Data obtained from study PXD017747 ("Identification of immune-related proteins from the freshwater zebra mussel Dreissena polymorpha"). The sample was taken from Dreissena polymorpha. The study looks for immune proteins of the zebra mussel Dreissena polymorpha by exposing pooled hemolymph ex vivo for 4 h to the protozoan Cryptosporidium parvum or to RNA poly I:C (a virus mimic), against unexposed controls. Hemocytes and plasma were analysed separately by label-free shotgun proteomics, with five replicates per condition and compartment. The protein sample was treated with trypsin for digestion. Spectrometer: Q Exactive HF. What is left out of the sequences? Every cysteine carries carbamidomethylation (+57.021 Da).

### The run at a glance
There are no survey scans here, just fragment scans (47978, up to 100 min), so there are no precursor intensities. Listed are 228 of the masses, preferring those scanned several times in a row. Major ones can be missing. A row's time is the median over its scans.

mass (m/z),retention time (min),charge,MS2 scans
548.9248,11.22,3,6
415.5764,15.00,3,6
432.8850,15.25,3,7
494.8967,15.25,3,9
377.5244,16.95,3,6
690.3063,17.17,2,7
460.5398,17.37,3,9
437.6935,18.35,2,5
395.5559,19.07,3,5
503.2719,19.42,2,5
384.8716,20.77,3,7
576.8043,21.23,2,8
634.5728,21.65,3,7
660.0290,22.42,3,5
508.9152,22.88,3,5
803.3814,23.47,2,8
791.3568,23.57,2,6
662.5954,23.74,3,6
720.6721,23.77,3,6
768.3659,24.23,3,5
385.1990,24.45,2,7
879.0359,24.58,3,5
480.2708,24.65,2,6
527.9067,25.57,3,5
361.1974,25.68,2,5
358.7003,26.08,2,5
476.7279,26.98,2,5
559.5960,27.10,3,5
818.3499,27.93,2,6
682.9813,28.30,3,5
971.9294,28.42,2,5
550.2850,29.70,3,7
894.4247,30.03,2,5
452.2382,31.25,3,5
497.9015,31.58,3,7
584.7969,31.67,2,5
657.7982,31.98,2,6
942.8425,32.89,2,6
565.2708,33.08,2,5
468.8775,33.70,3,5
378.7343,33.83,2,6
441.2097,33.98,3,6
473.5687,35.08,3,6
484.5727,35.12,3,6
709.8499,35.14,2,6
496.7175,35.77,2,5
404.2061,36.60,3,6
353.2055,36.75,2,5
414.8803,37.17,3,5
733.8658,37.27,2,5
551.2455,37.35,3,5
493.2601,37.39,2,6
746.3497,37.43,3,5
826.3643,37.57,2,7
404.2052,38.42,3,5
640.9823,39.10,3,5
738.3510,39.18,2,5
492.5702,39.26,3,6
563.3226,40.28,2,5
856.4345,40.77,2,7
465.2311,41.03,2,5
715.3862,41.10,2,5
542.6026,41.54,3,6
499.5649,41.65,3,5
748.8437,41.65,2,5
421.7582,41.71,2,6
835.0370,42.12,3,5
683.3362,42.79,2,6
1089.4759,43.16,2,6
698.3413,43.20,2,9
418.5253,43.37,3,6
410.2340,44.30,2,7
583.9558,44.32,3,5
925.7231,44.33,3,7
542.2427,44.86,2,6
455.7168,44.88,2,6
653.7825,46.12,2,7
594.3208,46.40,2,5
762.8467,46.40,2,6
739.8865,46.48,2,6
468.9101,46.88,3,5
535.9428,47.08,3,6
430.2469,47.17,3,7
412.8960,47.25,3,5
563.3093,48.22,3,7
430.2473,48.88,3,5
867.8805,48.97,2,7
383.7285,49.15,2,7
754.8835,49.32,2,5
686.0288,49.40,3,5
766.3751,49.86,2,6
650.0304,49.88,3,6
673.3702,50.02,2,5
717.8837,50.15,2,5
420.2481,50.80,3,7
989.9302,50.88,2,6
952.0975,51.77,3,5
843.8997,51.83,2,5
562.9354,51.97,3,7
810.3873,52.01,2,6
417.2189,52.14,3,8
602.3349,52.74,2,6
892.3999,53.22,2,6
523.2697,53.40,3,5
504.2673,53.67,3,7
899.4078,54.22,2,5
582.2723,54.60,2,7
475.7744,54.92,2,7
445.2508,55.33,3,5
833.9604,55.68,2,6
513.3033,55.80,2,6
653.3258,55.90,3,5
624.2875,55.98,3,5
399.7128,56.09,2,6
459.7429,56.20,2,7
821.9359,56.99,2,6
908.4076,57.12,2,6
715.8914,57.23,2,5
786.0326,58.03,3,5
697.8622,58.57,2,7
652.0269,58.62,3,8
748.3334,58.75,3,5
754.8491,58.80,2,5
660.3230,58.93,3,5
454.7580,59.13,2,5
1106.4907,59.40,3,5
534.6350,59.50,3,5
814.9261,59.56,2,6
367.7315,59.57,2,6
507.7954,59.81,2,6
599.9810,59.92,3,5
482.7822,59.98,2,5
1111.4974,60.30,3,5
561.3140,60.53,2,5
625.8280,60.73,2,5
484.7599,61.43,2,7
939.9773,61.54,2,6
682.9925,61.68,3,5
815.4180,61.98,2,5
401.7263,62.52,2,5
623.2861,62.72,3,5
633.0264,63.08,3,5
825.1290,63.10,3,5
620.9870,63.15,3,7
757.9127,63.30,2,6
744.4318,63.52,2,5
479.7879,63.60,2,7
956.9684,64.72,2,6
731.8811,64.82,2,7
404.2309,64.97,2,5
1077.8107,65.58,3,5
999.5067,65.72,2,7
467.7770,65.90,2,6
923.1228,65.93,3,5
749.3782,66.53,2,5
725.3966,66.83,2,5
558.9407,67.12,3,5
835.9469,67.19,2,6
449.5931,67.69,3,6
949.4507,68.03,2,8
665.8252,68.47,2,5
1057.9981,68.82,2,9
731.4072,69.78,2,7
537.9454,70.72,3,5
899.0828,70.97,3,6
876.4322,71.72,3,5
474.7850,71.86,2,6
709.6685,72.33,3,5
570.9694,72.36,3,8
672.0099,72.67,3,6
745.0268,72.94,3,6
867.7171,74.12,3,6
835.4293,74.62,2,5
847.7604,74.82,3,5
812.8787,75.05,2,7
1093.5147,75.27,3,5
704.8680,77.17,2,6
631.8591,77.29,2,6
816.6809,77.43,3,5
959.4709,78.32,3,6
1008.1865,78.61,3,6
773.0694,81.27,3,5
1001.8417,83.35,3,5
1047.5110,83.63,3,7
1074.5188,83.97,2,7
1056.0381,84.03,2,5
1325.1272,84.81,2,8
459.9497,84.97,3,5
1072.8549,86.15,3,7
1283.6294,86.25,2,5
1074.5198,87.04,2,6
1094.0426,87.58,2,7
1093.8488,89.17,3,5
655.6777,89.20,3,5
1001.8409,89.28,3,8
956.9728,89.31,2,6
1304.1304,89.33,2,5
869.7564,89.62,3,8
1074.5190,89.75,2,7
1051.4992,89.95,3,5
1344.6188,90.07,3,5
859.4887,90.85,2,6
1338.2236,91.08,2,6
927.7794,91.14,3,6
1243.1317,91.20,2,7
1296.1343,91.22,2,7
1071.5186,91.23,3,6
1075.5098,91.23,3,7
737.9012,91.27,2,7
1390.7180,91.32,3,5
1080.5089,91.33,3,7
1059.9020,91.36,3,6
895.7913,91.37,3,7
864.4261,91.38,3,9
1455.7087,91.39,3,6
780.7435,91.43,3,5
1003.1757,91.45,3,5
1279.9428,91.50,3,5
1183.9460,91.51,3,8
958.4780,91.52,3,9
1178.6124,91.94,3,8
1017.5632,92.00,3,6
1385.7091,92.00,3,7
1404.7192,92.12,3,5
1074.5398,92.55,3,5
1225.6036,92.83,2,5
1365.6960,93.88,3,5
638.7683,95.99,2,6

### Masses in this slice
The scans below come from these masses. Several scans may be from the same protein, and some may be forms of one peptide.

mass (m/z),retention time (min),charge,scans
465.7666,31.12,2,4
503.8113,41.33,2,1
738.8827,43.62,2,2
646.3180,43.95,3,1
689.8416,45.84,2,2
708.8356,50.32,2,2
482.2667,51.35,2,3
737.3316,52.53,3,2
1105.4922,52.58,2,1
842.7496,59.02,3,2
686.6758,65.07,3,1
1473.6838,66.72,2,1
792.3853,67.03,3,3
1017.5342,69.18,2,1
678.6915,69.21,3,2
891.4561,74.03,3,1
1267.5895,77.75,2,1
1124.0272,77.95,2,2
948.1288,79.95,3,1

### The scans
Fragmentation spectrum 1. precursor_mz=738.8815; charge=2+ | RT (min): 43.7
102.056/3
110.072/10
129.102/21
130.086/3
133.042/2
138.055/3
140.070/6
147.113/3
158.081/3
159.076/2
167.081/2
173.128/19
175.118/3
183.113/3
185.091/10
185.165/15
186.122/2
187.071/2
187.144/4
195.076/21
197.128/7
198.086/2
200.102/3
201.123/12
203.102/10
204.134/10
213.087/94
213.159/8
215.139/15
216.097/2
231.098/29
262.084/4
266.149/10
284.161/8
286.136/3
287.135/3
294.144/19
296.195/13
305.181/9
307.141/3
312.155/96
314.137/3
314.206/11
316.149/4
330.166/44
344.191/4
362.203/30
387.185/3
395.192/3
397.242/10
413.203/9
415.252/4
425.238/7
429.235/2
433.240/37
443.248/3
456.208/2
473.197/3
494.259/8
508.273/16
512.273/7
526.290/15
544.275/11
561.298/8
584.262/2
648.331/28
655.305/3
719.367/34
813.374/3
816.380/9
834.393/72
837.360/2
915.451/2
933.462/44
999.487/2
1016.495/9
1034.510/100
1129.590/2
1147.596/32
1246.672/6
Top candidate: ETVITVDASQAGTGK
Posterior probability: 99%
Competing matches: none
From: Uncharacterized protein (DPMN_118122, A0A9D4JN80)
Identified fragments:
102.06  a1
129.10  y1-H2O
130.09  y1-NH3
147.11  y1
159.08  internal-AS
173.13  internal-TV-CO
183.11  internal-TV-H2O
185.17  internal-VI-CO
186.12  y2-H2O
187.07  internal-DA
187.14  internal-IT-CO
197.13  internal-IT-H2O
198.09  internal-SQ-H2O
200.10  internal-QA
201.12  internal-TV
203.10  a2
204.13  y2
213.09  b2-H2O
213.16  internal-VI
215.14  internal-IT
216.10  internal-SQ
231.10  b2
287.14  internal-ASQ
296.20  internal-TVI-H2O
305.18  y3
312.16  b3-H2O
314.21  internal-TVI
316.15  internal-TVD
330.17  b3
344.19  y4-H2O
362.20  y4
387.19  internal-TVDA
415.25  a4
425.24  b4-H2O
429.24  internal-ITVD
433.24  y5
443.25  b4
526.29  b5-H2O
544.28  y6-NH3
561.30  y6
648.33  y7
719.37  y8
816.38  y9-H2O
834.39  y9
915.45  y10-H2O
933.46  y10
1016.50  y11-H2O
1034.51  y11
1129.59  y12-H2O
1147.60  y12
1246.67  y13

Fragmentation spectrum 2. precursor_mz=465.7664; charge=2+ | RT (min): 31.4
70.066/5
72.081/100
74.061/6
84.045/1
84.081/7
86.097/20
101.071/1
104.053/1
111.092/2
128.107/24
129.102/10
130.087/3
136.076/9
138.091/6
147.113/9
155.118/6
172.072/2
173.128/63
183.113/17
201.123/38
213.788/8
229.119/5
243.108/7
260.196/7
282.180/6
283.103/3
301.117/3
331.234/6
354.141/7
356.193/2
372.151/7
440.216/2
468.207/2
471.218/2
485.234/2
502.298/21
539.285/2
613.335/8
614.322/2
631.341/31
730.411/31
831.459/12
Top candidate: VTVEGNALK
Posterior probability: 99%
Competing matches: none
From: Uncharacterized protein (DPMN_118122, A0A9D4JN80)
Identified fragments:
72.08  V immonium
74.06  T immonium
84.05  E-H2O immonium
84.08  K-NH3 immonium
86.10  L/I immonium
129.10  y1-H2O
130.09  y1-NH3
147.11  y1
172.07  internal-GN
173.13  a2
183.11  b2-H2O
201.12  b2
229.12  internal-VE
243.11  internal-GNA
260.20  y2
282.18  b3-H2O
283.10  internal-EGN-H2O
301.12  internal-EGN
331.23  y3
356.19  internal-GNAL
372.15  internal-EGNA
502.30  y5
613.34  y6-H2O
631.34  y6
730.41  y7
831.46  y8

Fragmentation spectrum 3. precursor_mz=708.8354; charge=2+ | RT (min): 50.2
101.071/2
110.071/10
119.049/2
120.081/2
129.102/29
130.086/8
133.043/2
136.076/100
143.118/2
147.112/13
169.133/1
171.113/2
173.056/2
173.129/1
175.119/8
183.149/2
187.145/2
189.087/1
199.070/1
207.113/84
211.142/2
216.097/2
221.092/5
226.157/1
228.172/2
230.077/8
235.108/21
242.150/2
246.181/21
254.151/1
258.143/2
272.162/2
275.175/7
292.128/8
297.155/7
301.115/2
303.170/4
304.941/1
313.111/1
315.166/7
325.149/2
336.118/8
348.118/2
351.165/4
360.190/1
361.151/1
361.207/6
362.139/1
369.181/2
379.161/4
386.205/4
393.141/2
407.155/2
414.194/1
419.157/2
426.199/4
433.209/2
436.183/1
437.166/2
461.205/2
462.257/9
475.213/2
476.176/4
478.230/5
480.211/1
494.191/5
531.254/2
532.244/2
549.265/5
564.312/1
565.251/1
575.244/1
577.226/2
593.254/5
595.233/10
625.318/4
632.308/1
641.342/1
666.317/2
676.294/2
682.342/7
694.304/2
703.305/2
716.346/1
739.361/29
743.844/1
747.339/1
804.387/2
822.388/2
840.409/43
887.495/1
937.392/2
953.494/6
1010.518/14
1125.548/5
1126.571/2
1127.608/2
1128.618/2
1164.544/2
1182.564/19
Top candidate: AYGDGLTGGYTDVK
Posterior probability: 99%
Competing matches: none
From: Uncharacterized protein (DPMN_118122, A0A9D4JN80)
Identified fragments:
129.10  y1-H2O
130.09  y1-NH3
136.08  Y immonium
143.12  internal-GL-CO
147.11  y1
171.11  internal-GL
173.06  internal-GD
207.11  a2
216.10  internal-TGG
221.09  internal-YG
228.17  y2-H2O
230.08  internal-GDG
235.11  b2
246.18  y2
254.15  internal-GLT-H2O
272.16  internal-GLT
292.13  b3
336.12  internal-YGD
361.21  y3
379.16  a4
393.14  internal-YGDG
407.16  b4
437.17  internal-GYTD
462.26  y4
625.32  y5
682.34  y6
739.36  y7
840.41  y8
953.49  y9
1010.52  y10
1125.55  y11
1164.54  y12-H2O
1182.56  y12

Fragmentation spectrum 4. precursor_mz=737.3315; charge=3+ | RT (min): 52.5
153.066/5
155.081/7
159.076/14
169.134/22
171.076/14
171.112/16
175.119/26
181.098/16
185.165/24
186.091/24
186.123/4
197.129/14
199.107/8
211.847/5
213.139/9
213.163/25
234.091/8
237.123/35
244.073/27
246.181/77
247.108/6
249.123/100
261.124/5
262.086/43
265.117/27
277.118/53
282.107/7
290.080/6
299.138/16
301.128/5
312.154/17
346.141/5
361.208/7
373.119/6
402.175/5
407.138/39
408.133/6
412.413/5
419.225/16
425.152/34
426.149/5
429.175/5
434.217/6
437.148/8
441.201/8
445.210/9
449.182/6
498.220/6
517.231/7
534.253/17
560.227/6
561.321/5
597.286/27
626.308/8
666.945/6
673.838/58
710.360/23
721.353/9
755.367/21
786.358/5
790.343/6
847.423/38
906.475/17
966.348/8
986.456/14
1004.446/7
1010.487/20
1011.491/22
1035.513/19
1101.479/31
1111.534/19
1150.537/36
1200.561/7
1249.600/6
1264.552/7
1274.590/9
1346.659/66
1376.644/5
Top candidate: FECTYYPVDEGKCTVDVK
Posterior probability: 99%
Competing matches: none
From: Uncharacterized protein (DPMN_118122, A0A9D4JN80)
Identified fragments:
246.18  y2
249.12  a2
277.12  b2
312.15  internal-PVD
361.21  y3
407.14  internal-CTY-H2O
425.15  internal-CTY
437.15  b3
498.22  internal-PVDEG
561.32  y5
673.84  y12++
721.35  y6
755.37  y13++
906.48  y8
1035.51  y9
1150.54  y10
1249.60  y11
1346.66  y12

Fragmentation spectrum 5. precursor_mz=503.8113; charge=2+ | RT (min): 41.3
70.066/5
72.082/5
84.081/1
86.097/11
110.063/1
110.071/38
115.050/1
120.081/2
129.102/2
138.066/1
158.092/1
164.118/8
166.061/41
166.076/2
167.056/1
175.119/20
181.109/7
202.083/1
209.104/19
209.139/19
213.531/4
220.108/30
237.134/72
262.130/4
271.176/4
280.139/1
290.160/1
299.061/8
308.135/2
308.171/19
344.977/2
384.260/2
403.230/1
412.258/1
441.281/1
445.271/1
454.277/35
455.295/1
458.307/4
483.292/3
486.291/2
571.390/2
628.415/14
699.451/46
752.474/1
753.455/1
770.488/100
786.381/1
Top candidate: VHAAGLGLIR
Posterior probability: 99%
Competing matches: none
From: Uncharacterized protein (DPMN_118122, A0A9D4JN80)
Identified fragments:
72.08  V immonium
86.10  L/I immonium
110.07  H immonium
158.09  y1-NH3
175.12  y1
181.11  internal-HA-CO
209.10  internal-HA
209.14  a2
237.13  b2
271.18  y2-NH3
280.14  internal-HAA
290.16  b3-H2O
308.17  b3
384.26  y3-NH3
441.28  y4-NH3
454.28  y9++
458.31  y4
571.39  y5
628.42  y6
699.45  y7
753.46  y8-NH3
770.49  y8

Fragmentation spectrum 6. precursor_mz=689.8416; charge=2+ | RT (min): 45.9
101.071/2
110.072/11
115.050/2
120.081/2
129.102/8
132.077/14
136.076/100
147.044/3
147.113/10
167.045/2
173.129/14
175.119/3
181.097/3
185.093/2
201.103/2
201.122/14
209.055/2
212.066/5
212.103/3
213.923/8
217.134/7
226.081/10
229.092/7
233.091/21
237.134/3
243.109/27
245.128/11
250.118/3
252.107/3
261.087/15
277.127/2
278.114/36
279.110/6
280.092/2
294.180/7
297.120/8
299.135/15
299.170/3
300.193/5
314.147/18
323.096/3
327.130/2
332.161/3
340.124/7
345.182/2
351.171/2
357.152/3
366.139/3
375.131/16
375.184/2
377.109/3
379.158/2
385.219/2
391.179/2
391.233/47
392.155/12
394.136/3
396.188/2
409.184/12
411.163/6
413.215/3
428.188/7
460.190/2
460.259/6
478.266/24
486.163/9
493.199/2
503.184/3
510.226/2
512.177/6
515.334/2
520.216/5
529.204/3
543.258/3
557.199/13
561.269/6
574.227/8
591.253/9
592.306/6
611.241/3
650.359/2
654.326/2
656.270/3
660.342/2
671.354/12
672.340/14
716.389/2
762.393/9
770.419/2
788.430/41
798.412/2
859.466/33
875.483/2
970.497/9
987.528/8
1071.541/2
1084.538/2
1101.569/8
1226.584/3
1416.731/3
Top candidate: YNNQAVPNSPFK
Posterior probability: 99%
Competing matches: none
From: Uncharacterized protein (DPMN_118122, A0A9D4JN80)
Identified fragments:
101.07  Q immonium
120.08  F immonium
129.10  y1-H2O
136.08  Y immonium
147.11  y1
185.09  internal-SP
212.10  internal-PN
217.13  internal-PF-CO
229.09  internal-NN
243.11  internal-NQ
245.13  internal-PF
250.12  a2
261.09  b2-NH3
278.11  b2
294.18  y2
299.14  internal-PNS
299.17  internal-QAV
314.15  internal-NQA
332.16  internal-SPF
345.18  y6++
357.15  internal-NNQ
375.13  b3-NH3
391.23  y3
392.16  b3
396.19  internal-PNSP
413.22  internal-NQAV
428.19  internal-NNQA
460.26  y4-H2O
478.27  y4
503.18  b4-NH3
520.22  b4
543.26  internal-PNSPF
574.23  b5-NH3
591.25  b5
592.31  y5
671.35  y6-H2O
672.34  y6-NH3
770.42  y7-H2O
788.43  y7
859.47  y8
970.50  y9-NH3
987.53  y9
1084.54  y10-NH3
1101.57  y10

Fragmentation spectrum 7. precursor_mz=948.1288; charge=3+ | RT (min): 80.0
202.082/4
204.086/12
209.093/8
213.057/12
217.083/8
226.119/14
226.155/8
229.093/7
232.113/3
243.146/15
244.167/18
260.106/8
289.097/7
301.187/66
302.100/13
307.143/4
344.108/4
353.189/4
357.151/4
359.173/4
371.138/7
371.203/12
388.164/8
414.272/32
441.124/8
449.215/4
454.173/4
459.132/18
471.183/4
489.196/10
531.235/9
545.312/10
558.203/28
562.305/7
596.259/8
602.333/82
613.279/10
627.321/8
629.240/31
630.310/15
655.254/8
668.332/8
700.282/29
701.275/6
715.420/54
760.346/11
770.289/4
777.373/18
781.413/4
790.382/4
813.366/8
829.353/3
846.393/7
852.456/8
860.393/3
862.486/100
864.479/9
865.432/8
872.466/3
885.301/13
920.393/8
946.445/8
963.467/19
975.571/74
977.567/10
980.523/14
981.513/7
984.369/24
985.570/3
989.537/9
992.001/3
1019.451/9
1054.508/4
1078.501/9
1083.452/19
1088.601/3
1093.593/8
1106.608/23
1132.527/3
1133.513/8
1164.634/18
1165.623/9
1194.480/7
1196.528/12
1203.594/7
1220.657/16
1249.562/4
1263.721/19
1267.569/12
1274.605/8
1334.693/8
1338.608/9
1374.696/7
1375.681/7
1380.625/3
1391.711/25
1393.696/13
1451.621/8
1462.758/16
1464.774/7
Top candidate: NKQCVFSVDTSNAGNNMLFIGMIGPK
Posterior probability: 99%
Competing matches: none
From: Uncharacterized protein (DPMN_118122, A0A9D4JN80)
Identified fragments:
202.08  internal-SN
217.08  internal-DT
226.12  b2-NH3
226.16  y2-H2O
229.09  internal-NN
232.11  internal-CV-CO
243.15  b2
244.17  y2
260.11  internal-CV
289.10  internal-QC
301.19  y3
307.14  b5-NH3++
353.19  b3-H2O
357.15  internal-NAGN
359.17  internal-NML
371.20  b3
388.16  internal-QCV
414.27  y4
531.24  b4
545.31  y5
602.33  y6
613.28  b5-NH3
630.31  b5
715.42  y7
760.35  b6-NH3
777.37  b6
846.39  b7-H2O
862.49  y8
946.45  b8-NH3
963.47  b8
975.57  y9
1078.50  b9
1106.61  y10
1220.66  y11
1249.56  b11-NH3
1334.69  y12
1374.70  y13-NH3
1380.63  b12
1391.71  y13
1462.76  y14

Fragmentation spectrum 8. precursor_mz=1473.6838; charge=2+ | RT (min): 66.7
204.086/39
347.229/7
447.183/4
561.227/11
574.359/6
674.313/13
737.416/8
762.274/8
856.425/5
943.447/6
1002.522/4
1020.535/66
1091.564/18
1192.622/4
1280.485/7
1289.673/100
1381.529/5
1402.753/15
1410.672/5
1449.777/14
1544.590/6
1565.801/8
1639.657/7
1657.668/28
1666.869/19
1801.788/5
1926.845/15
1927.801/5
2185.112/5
Top candidate: CKDNEDGTCTVTYLPTAPGEYNITVK
Posterior probability: 90%
Competing matches: none
From: Uncharacterized protein (DPMN_118122, A0A9D4JN80)
Identified fragments:
347.23  y3
561.23  internal-PGEYN
574.36  y5
674.31  internal-PGEYNI
737.42  y6
762.27  b6
1002.52  y9-H2O
1020.54  y9
1091.56  y10
1192.62  y11
1280.49  b11
1289.67  y12
1381.53  b12
1402.75  y13
1544.59  b13
1565.80  y14
1639.66  b14-H2O
1657.67  b14
1666.87  y15
1926.85  b17
2185.11  y20

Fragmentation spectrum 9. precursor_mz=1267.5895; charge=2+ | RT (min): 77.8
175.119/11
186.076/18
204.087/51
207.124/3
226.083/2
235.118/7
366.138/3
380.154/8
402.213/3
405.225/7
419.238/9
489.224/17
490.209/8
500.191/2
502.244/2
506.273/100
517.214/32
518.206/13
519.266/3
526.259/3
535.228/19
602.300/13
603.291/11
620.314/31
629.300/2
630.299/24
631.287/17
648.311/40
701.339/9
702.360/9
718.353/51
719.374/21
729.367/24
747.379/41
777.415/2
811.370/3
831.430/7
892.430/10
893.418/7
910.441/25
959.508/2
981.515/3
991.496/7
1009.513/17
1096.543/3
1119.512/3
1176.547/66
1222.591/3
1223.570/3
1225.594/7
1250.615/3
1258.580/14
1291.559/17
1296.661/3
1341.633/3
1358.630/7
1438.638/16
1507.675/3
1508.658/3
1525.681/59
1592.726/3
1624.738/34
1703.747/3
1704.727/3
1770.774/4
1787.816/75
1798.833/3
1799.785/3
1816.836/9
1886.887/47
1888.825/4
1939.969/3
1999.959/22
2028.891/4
Top candidate: ENGPHLVYVSFDGCQIPDSPFR
Posterior probability: 99%
Competing matches: none
From: Uncharacterized protein (DPMN_118122, A0A9D4JN80)
Identified fragments:
175.12  y1
207.12  internal-PH-CO
226.08  b2-H2O
235.12  internal-PH
380.15  b4-H2O
402.21  y3-NH3
405.23  internal-GPHL
419.24  y3
506.27  y4
517.21  b5-H2O
518.21  b5-NH3
535.23  b5
603.29  y5-H2O
620.31  a6
630.30  b6-H2O
631.29  b6-NH3
648.31  b6
701.34  y6-NH3
718.35  y6
729.37  b7-H2O
747.38  b7
831.43  y7
892.43  b8-H2O
893.42  b8-NH3
910.44  b8
959.51  y8
981.52  a9
991.50  b9-H2O
1009.51  b9
1096.54  b10
1119.51  y9
1176.55  y10
1225.59  b11-H2O
1258.58  parent-H2O++
1291.56  y11
1341.63  b12-NH3
1358.63  b12
1438.64  y12
1507.68  y13-H2O
1508.66  y13-NH3
1525.68  y13
1624.74  y14
1703.75  b15
1770.77  y15-NH3
1787.82  y15
1798.83  b16-H2O
1799.79  b16-NH3
1816.84  b16
1886.89  y16
1999.96  y17
2028.89  b18

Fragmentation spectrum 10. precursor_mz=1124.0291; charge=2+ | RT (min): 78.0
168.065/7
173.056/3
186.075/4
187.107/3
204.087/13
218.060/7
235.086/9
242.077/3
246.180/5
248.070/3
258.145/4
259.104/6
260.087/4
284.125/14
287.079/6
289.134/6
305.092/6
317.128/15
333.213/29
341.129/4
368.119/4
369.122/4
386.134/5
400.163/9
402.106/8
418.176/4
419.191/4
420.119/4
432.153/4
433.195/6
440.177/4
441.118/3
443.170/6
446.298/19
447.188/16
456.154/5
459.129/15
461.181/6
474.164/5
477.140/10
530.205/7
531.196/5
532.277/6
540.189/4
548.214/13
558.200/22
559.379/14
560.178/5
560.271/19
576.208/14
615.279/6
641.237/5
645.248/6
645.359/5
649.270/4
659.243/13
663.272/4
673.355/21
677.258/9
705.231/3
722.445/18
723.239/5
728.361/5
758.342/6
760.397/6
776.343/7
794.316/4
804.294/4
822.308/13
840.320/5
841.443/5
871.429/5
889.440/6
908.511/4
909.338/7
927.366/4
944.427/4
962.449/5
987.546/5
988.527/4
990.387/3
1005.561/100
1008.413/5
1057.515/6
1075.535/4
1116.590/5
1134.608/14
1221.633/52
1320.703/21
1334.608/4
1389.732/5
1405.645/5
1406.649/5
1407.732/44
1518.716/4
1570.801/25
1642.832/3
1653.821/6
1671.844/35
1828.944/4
Top candidate: DGSCGVTYSVSEPGEYLISVK
Posterior probability: 99%
Competing matches: none
From: Uncharacterized protein (DPMN_118122, A0A9D4JN80)
Identified fragments:
173.06  b2
187.11  internal-SV
218.06  internal-CG
242.08  b3-H2O
246.18  y2
248.07  internal-SC
258.15  internal-GVT
260.09  b3
284.13  internal-EPG
287.08  internal-GSC-H2O
305.09  internal-GSC
317.13  internal-CGV
333.21  y3
402.11  b4-H2O
418.18  internal-CGVT
420.12  b4
446.30  y4
447.19  internal-PGEY
459.13  b5-H2O
477.14  b5
548.21  a6
558.20  b6-H2O
559.38  y5
560.27  internal-PGEYL
576.21  b6
659.24  b7-H2O
673.36  internal-PGEYLI
677.26  b7
722.45  y6
822.31  b8-H2O
840.32  b8
908.51  y8
909.34  b9-H2O
987.55  y9-H2O
988.53  y9-NH3
1005.56  y9
1008.41  b10-H2O
1057.52  y20-H2O++
1116.59  y10-H2O
1134.61  y10
1221.63  y11
1320.70  y12
1389.73  y13-H2O
1407.73  y13
1570.80  y14
1653.82  y15-H2O
1671.84  y15

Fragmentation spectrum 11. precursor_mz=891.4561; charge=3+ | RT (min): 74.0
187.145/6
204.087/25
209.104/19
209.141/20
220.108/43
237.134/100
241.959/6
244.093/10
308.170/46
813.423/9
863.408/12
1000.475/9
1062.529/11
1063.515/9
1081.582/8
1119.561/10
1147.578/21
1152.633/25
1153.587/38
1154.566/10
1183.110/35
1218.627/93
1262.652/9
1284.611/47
Top candidate: VHAAGLGLIRGEVDMPNEFNIYTR
Posterior probability: 90%
Competing matches: none
From: Uncharacterized protein (DPMN_118122, A0A9D4JN80)
Identified fragments:
209.10  internal-HA
209.14  a2
237.13  b2
244.09  internal-NE
308.17  b3
813.42  y6
1062.53  y18++
1147.58  y20++
1183.11  y21++
1218.63  y22++
1284.61  y10

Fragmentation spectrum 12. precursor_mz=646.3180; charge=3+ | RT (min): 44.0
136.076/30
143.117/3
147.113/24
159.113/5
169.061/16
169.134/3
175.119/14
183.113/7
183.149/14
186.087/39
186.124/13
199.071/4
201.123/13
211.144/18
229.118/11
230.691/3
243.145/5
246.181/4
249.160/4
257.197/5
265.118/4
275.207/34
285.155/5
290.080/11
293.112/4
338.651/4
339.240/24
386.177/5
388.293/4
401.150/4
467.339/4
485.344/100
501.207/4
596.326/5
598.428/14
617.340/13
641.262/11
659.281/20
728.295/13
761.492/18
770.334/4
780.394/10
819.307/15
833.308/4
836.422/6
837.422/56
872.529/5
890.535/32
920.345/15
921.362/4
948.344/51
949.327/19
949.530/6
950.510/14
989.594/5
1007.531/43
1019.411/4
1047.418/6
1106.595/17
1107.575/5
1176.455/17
Top candidate: DNRDGTCEVEYIPIKK
Posterior probability: 99%
Competing matches: none
From: Uncharacterized protein (DPMN_118122, A0A9D4JN80)
Identified fragments:
136.08  Y immonium
147.11  y1
183.15  internal-IP-CO
201.12  internal-EV-CO
211.14  internal-IP
229.12  internal-EV
257.20  y2-H2O
265.12  internal-EY-CO
275.21  y2
290.08  internal-CE
293.11  internal-EY
339.24  internal-PIK
386.18  b3
388.29  y3
401.15  b7-H2O++
485.34  y4
501.21  b4
598.43  y5
641.26  b6-H2O
659.28  b6
761.49  y6
819.31  b7
872.53  y7-H2O
890.54  y7
948.34  b8
989.59  y8
1047.42  b9
1176.46  b10

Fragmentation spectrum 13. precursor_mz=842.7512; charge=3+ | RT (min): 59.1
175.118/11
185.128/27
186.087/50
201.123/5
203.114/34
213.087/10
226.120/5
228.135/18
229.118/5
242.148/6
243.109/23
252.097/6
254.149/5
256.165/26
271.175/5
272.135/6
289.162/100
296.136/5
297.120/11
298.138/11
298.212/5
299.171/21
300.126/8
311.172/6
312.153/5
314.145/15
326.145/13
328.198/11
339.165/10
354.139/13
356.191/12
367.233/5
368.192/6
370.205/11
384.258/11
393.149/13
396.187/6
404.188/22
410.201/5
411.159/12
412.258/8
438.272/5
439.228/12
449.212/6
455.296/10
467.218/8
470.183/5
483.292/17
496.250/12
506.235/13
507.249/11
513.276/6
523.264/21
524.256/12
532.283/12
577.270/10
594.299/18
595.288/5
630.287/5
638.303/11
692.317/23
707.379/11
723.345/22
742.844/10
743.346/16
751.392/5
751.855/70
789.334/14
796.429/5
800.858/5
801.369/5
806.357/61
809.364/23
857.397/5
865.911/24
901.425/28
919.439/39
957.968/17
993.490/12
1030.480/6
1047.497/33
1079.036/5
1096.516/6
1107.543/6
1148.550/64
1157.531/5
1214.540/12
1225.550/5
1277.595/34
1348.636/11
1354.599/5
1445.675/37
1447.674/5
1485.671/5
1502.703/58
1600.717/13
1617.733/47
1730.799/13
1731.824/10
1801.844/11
Top candidate: GAGQGGLALAIDGPAETQINCKDNR
Posterior probability: 99%
Competing matches: none
From: Uncharacterized protein (DPMN_118122, A0A9D4JN80)
Identified fragments:
175.12  y1
185.13  internal-LA
186.09  b3
201.12  internal-ID-CO
226.12  internal-GPA
228.14  internal-IN
229.12  internal-ID
242.15  internal-QI
243.11  internal-GQG
256.17  internal-ALA
272.14  y2-NH3
289.16  y2
296.14  b4-H2O
297.12  b4-NH3
298.14  internal-PAE
298.21  internal-LAL
299.17  internal-GGLA
314.15  b4
354.14  b5-NH3
356.19  internal-QIN
404.19  y3
411.16  b6-NH3
523.26  b7-H2O
524.26  y8++
532.28  y4
594.30  b8-H2O
595.29  b8-NH3
630.29  y10-H2O++
692.32  y5
707.38  b9-H2O
723.35  y12++
742.84  y13-H2O++
743.35  y13-NH3++
751.86  y13++
789.33  y6-NH3
796.43  b10
800.86  y14-NH3++
806.36  y6
809.36  y14++
857.40  y15-NH3++
865.91  y15++
901.43  y16++
919.44  y7
957.97  y17++
993.49  y18++
1030.48  y8-NH3
1047.50  y8
1148.55  y9
1277.60  y10
1348.64  y11
1445.68  y12
1485.67  y13-NH3
1502.70  y13
1600.72  y14-NH3
1617.73  y14
1730.80  y15
1801.84  y16

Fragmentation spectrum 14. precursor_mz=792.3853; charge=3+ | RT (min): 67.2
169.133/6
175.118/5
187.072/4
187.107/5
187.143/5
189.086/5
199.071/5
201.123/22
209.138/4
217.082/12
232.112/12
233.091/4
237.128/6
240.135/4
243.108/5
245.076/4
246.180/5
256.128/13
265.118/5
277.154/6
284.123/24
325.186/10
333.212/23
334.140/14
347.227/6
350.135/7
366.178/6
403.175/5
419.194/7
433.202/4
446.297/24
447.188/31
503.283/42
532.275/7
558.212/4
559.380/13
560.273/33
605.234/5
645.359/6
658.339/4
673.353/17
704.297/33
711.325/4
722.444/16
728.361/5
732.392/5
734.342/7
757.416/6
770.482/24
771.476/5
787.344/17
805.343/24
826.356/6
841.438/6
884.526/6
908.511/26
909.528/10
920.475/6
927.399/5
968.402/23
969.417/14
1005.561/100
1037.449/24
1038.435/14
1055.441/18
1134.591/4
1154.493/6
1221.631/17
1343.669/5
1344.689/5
Compared with scan 10, this peptide measures about 128.09 Da heavier. The peaks in common include that scan's y3, y4, y5, y6, y8, y9, y10 and y11. Shifted by that mass: that scan's b5 to 605.23 (b6 here), b6 to 704.30 (b7 here), b7 to 805.34 (b8 here), b8 to 968.40 (b9 here).
Top candidate: KDGSCGVTYSVSEPGEYLISVK
Posterior probability: 99%
Competing matches: none
From: Uncharacterized protein (DPMN_118122, A0A9D4JN80)
Identified fragments:
187.07  internal-GE
187.11  internal-SV
189.09  internal-SE-CO
199.07  internal-SE-H2O
201.12  internal-VT
217.08  internal-SE
246.18  y2
265.12  internal-TY
277.15  internal-YL
284.12  b3-NH3
333.21  y3
350.14  internal-GEY
403.18  b8++
446.30  y4
447.19  internal-PGEY
503.28  y9++
559.38  y5
560.27  internal-PGEYL
605.23  b6
673.35  internal-PGEYLI
704.30  b7
722.44  y6
787.34  b8-H2O
805.34  b8
908.51  y8
968.40  b9
1005.56  y9
1037.45  b10-H2O
1038.44  b10-NH3
1055.44  b10
1134.59  y10
1154.49  b11
1221.63  y11

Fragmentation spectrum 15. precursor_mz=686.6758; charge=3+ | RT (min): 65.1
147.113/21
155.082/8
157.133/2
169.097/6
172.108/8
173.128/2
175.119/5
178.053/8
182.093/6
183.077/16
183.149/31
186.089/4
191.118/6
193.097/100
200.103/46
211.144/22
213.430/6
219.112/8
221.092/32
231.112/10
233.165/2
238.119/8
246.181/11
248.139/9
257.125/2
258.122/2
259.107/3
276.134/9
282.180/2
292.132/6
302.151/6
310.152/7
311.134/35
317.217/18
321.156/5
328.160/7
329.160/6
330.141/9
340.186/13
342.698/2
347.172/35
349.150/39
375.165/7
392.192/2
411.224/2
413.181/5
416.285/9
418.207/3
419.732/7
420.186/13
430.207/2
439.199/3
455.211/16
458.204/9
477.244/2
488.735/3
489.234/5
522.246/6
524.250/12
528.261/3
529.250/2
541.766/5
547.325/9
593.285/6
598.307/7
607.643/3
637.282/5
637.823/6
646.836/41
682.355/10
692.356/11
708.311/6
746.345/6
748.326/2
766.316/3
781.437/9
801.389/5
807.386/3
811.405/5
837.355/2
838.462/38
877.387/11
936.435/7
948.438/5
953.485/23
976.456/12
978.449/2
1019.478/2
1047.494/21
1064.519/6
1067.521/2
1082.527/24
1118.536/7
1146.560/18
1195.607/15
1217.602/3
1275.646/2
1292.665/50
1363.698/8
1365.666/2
Top candidate: GYQAQFAPLEDGPHMVAVK
Posterior probability: 99%
Competing matches: none
From: Uncharacterized protein (DPMN_118122, A0A9D4JN80)
Identified fragments:
147.11  y1
155.08  internal-GP
169.10  internal-AP
172.11  internal-QA-CO
183.15  internal-PL-CO
191.12  internal-FA-CO
193.10  a2
200.10  internal-QA
211.14  internal-PL
219.11  internal-FA
221.09  b2
246.18  y2
248.14  internal-QF-CO
276.13  internal-QF
282.18  internal-APL
302.15  internal-MVA
317.22  y3
321.16  a3
328.16  internal-QAQ
340.19  internal-PLE
342.70  y6++
347.17  internal-AQF
349.15  b3
392.19  a4
411.22  y8-NH3++
416.29  y4
418.21  internal-AQFA
419.73  y8++
420.19  b4
455.21  internal-PLED
477.24  y9++
541.77  y10++
547.33  y5
598.31  y11++
646.84  y12++
682.36  y13++
781.44  y7
811.41  y15-NH3++
838.46  y8
953.49  y9
1064.52  y10-H2O
1082.53  y10
1195.61  y11
1275.65  y12-NH3
1292.67  y12
1363.70  y13

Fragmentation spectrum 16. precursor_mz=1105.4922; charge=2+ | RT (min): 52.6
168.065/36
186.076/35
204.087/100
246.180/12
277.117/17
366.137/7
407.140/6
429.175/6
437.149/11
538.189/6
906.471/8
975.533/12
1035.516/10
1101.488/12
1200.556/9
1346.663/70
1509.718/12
The same neutral mass as scan 4, in a different charge state and at about the same time. Recurring here: that scan's b2, b3, y2, y8, y9 and y12.
Top candidate: FECTYYPVDEGKCTVDVK
Posterior probability: 90%
Competing matches: none
From: Uncharacterized protein (DPMN_118122, A0A9D4JN80)
Identified fragments:
246.18  y2
277.12  b2
437.15  b3
538.19  b4
906.47  y8
1035.52  y9
1346.66  y12
1509.72  y13

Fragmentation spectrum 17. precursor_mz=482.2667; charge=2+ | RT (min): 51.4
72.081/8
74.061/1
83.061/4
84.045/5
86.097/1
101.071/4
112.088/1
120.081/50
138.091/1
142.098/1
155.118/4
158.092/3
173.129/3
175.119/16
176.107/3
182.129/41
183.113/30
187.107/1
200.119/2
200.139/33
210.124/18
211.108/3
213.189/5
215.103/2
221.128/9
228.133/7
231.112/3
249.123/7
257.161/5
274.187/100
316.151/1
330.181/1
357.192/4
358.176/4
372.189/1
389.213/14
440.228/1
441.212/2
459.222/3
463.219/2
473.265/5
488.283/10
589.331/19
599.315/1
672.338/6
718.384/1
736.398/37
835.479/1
Top candidate: QVFTVDVR
Posterior probability: 99%
Competing matches: none
From: Uncharacterized protein (DPMN_118122, A0A9D4JN80)
Identified fragments:
72.08  V immonium
74.06  T immonium
84.05  Q-NH3 immonium
101.07  a1
112.09  R-NH3 immonium
120.08  F immonium
158.09  y1-NH3
175.12  y1
187.11  internal-VD-CO
200.14  a2
210.12  b2-H2O
211.11  b2-NH3
215.10  internal-VD
221.13  internal-FT-CO
228.13  b2
231.11  internal-FT-H2O
249.12  internal-FT
257.16  y2-NH3
274.19  y2
316.15  internal-TVD
357.19  b3-H2O
358.18  b3-NH3
372.19  y3-NH3
389.21  y3
459.22  b4-NH3
463.22  internal-FTVD
473.27  parent-H2O++
488.28  y4
589.33  y5
672.34  b6-H2O
718.38  y6-H2O
736.40  y6

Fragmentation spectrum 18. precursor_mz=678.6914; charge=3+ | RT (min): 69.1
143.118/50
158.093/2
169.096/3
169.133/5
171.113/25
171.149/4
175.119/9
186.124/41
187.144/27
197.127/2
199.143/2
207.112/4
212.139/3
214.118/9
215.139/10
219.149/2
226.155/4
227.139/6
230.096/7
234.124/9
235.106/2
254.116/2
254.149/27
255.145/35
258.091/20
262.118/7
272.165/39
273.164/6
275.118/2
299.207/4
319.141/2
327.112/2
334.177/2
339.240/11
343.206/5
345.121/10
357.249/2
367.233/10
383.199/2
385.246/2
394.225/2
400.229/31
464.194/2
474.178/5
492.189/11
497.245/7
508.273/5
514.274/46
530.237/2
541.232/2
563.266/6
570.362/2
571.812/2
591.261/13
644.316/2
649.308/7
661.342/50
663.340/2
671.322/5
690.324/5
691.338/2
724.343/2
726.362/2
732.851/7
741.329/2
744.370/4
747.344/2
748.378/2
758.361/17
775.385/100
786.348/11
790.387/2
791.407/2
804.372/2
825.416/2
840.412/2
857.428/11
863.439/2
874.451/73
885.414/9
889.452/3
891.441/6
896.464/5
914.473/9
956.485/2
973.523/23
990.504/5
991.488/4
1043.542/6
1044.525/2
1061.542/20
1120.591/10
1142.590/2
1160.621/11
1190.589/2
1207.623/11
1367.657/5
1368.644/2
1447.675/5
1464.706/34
Top candidate: GLTIGKPCSFVVNFNGAPR
Posterior probability: 99%
Competing matches: none
From: Uncharacterized protein (DPMN_118122, A0A9D4JN80)
Identified fragments:
143.12  a2
158.09  y1-NH3
169.10  internal-AP
171.11  b2
171.15  internal-VV-CO
175.12  y1
186.12  internal-GK
187.14  internal-LT-CO
197.13  internal-LT-H2O
199.14  internal-VV
207.11  internal-SF-CO
214.12  internal-VN
215.14  internal-LT
226.16  internal-KP
230.10  internal-PC-CO
234.12  internal-NF-CO
235.11  internal-SF
254.15  b3-H2O
255.15  y2-NH3
258.09  internal-PC
262.12  internal-NF
299.21  internal-IGK
319.14  internal-FNG
327.11  internal-PCS-H2O
334.18  internal-SFV
343.21  y3
345.12  internal-PCS
357.25  a4
367.23  b4-H2O
385.25  b4
400.23  y4
492.19  internal-PCSF
497.25  y5-NH3
514.27  y5
570.36  b6
591.26  internal-PCSFV
644.32  y6-NH3
661.34  y6
690.32  internal-PCSFVV
724.34  y13-NH3++
732.85  y13++
758.36  y7-NH3
775.39  y7
825.42  y15++
857.43  y8-NH3
874.45  y8
896.46  b9-H2O
914.47  b9
973.52  y9
1043.54  b10-H2O
1044.53  b10-NH3
1061.54  b10
1120.59  y10
1160.62  b11
1190.59  y11-NH3
1207.62  y11
1367.66  y12
1447.68  y13-NH3
1464.71  y13

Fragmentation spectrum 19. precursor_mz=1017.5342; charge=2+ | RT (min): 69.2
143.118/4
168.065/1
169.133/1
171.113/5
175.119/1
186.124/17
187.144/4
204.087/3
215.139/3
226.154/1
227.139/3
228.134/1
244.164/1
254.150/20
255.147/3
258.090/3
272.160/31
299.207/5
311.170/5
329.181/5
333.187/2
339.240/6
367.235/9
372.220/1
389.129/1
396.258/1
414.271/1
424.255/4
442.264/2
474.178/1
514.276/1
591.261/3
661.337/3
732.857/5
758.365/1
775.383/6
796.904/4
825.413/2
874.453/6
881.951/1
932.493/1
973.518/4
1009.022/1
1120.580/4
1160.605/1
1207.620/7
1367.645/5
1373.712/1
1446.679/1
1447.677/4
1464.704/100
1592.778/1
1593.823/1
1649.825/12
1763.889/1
The same neutral mass as scan 18, in a different charge state and at about the same time. Shared peaks include scan 18's y8, y9, y10, y11, y12, y13, y13++ and y15++.
Top candidate: GLTIGKPCSFVVNFNGAPR
Posterior probability: 99%
Competing matches: none
From: Uncharacterized protein (DPMN_118122, A0A9D4JN80)
Identified fragments:
143.12  a2
171.11  b2
175.12  y1
186.12  internal-GK
187.14  internal-LT-CO
215.14  internal-LT
226.15  internal-KP
244.16  a3
254.15  b3-H2O
255.15  y2-NH3
258.09  internal-PC
272.16  b3
299.21  internal-IGK
367.24  b4-H2O
396.26  internal-IGKP
414.27  a5
424.26  b5-H2O
442.26  b5
514.28  y5
591.26  internal-PCSFV
661.34  y6
732.86  y13++
758.37  y7-NH3
775.38  y7
796.90  y14++
825.41  y15++
874.45  y8
881.95  b17++
932.49  y17++
973.52  y9
1009.02  parent-NH3++
1120.58  y10
1160.61  b11
1207.62  y11
1367.65  y12
1373.71  b13
1446.68  y13-H2O
1447.68  y13-NH3
1464.70  y13
1592.78  y14
1649.83  y15

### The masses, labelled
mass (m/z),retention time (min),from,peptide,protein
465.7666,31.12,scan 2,VTVEGNALK,Uncharacterized protein (A0A9D4JN80)
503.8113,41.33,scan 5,VHAAGLGLIR,Uncharacterized protein (A0A9D4JN80)
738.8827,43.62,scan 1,ETVITVDASQAGTGK,Uncharacterized protein (A0A9D4JN80)
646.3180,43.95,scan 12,DNRDGTCEVEYIPIKK,Uncharacterized protein (A0A9D4JN80)
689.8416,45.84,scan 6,YNNQAVPNSPFK,Uncharacterized protein (A0A9D4JN80)
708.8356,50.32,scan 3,AYGDGLTGGYTDVK,Uncharacterized protein (A0A9D4JN80)
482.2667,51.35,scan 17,QVFTVDVR,Uncharacterized protein (A0A9D4JN80)
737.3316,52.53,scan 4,FECTYYPVDEGKCTVDVK,Uncharacterized protein (A0A9D4JN80)
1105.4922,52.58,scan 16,FECTYYPVDEGKCTVDVK,Uncharacterized protein (A0A9D4JN80)
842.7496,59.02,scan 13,GAGQGGLALAIDGPAETQINCKDNR,Uncharacterized protein (A0A9D4JN80)
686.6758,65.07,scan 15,GYQAQFAPLEDGPHMVAVK,Uncharacterized protein (A0A9D4JN80)
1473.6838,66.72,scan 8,CKDNEDGTCTVTYLPTAPGEYNITVK,Uncharacterized protein (A0A9D4JN80)
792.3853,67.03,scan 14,KDGSCGVTYSVSEPGEYLISVK,Uncharacterized protein (A0A9D4JN80)
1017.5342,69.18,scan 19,GLTIGKPCSFVVNFNGAPR,Uncharacterized protein (A0A9D4JN80)
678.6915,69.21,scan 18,GLTIGKPCSFVVNFNGAPR,Uncharacterized protein (A0A9D4JN80)
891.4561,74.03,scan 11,VHAAGLGLIRGEVDMPNEFNIYTR,Uncharacterized protein (A0A9D4JN80)
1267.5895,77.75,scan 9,ENGPHLVYVSFDGCQIPDSPFR,Uncharacterized protein (A0A9D4JN80)
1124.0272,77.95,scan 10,DGSCGVTYSVSEPGEYLISVK,Uncharacterized protein (A0A9D4JN80)
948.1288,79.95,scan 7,NKQCVFSVDTSNAGNNMLFIGMIGPK,Uncharacterized protein (A0A9D4JN80)

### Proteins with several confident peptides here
- Scans 1, 2, 3, 4, 5, 6, 7, 8, 9, 10, 11, 12, 13, 14, 15, 16, 17, 18 and 19: 17 peptides of Uncharacterized protein (DPMN_118122, A0A9D4JN80). These scans cover residues 2349-2367, 2589-2648, 2736-2765, 2889-2903, 3107-3132, 3436-3459, 3484-3505, 3539-3557, 3592-3613, 3751-3759 and 3764-3789 of its 3838 residues.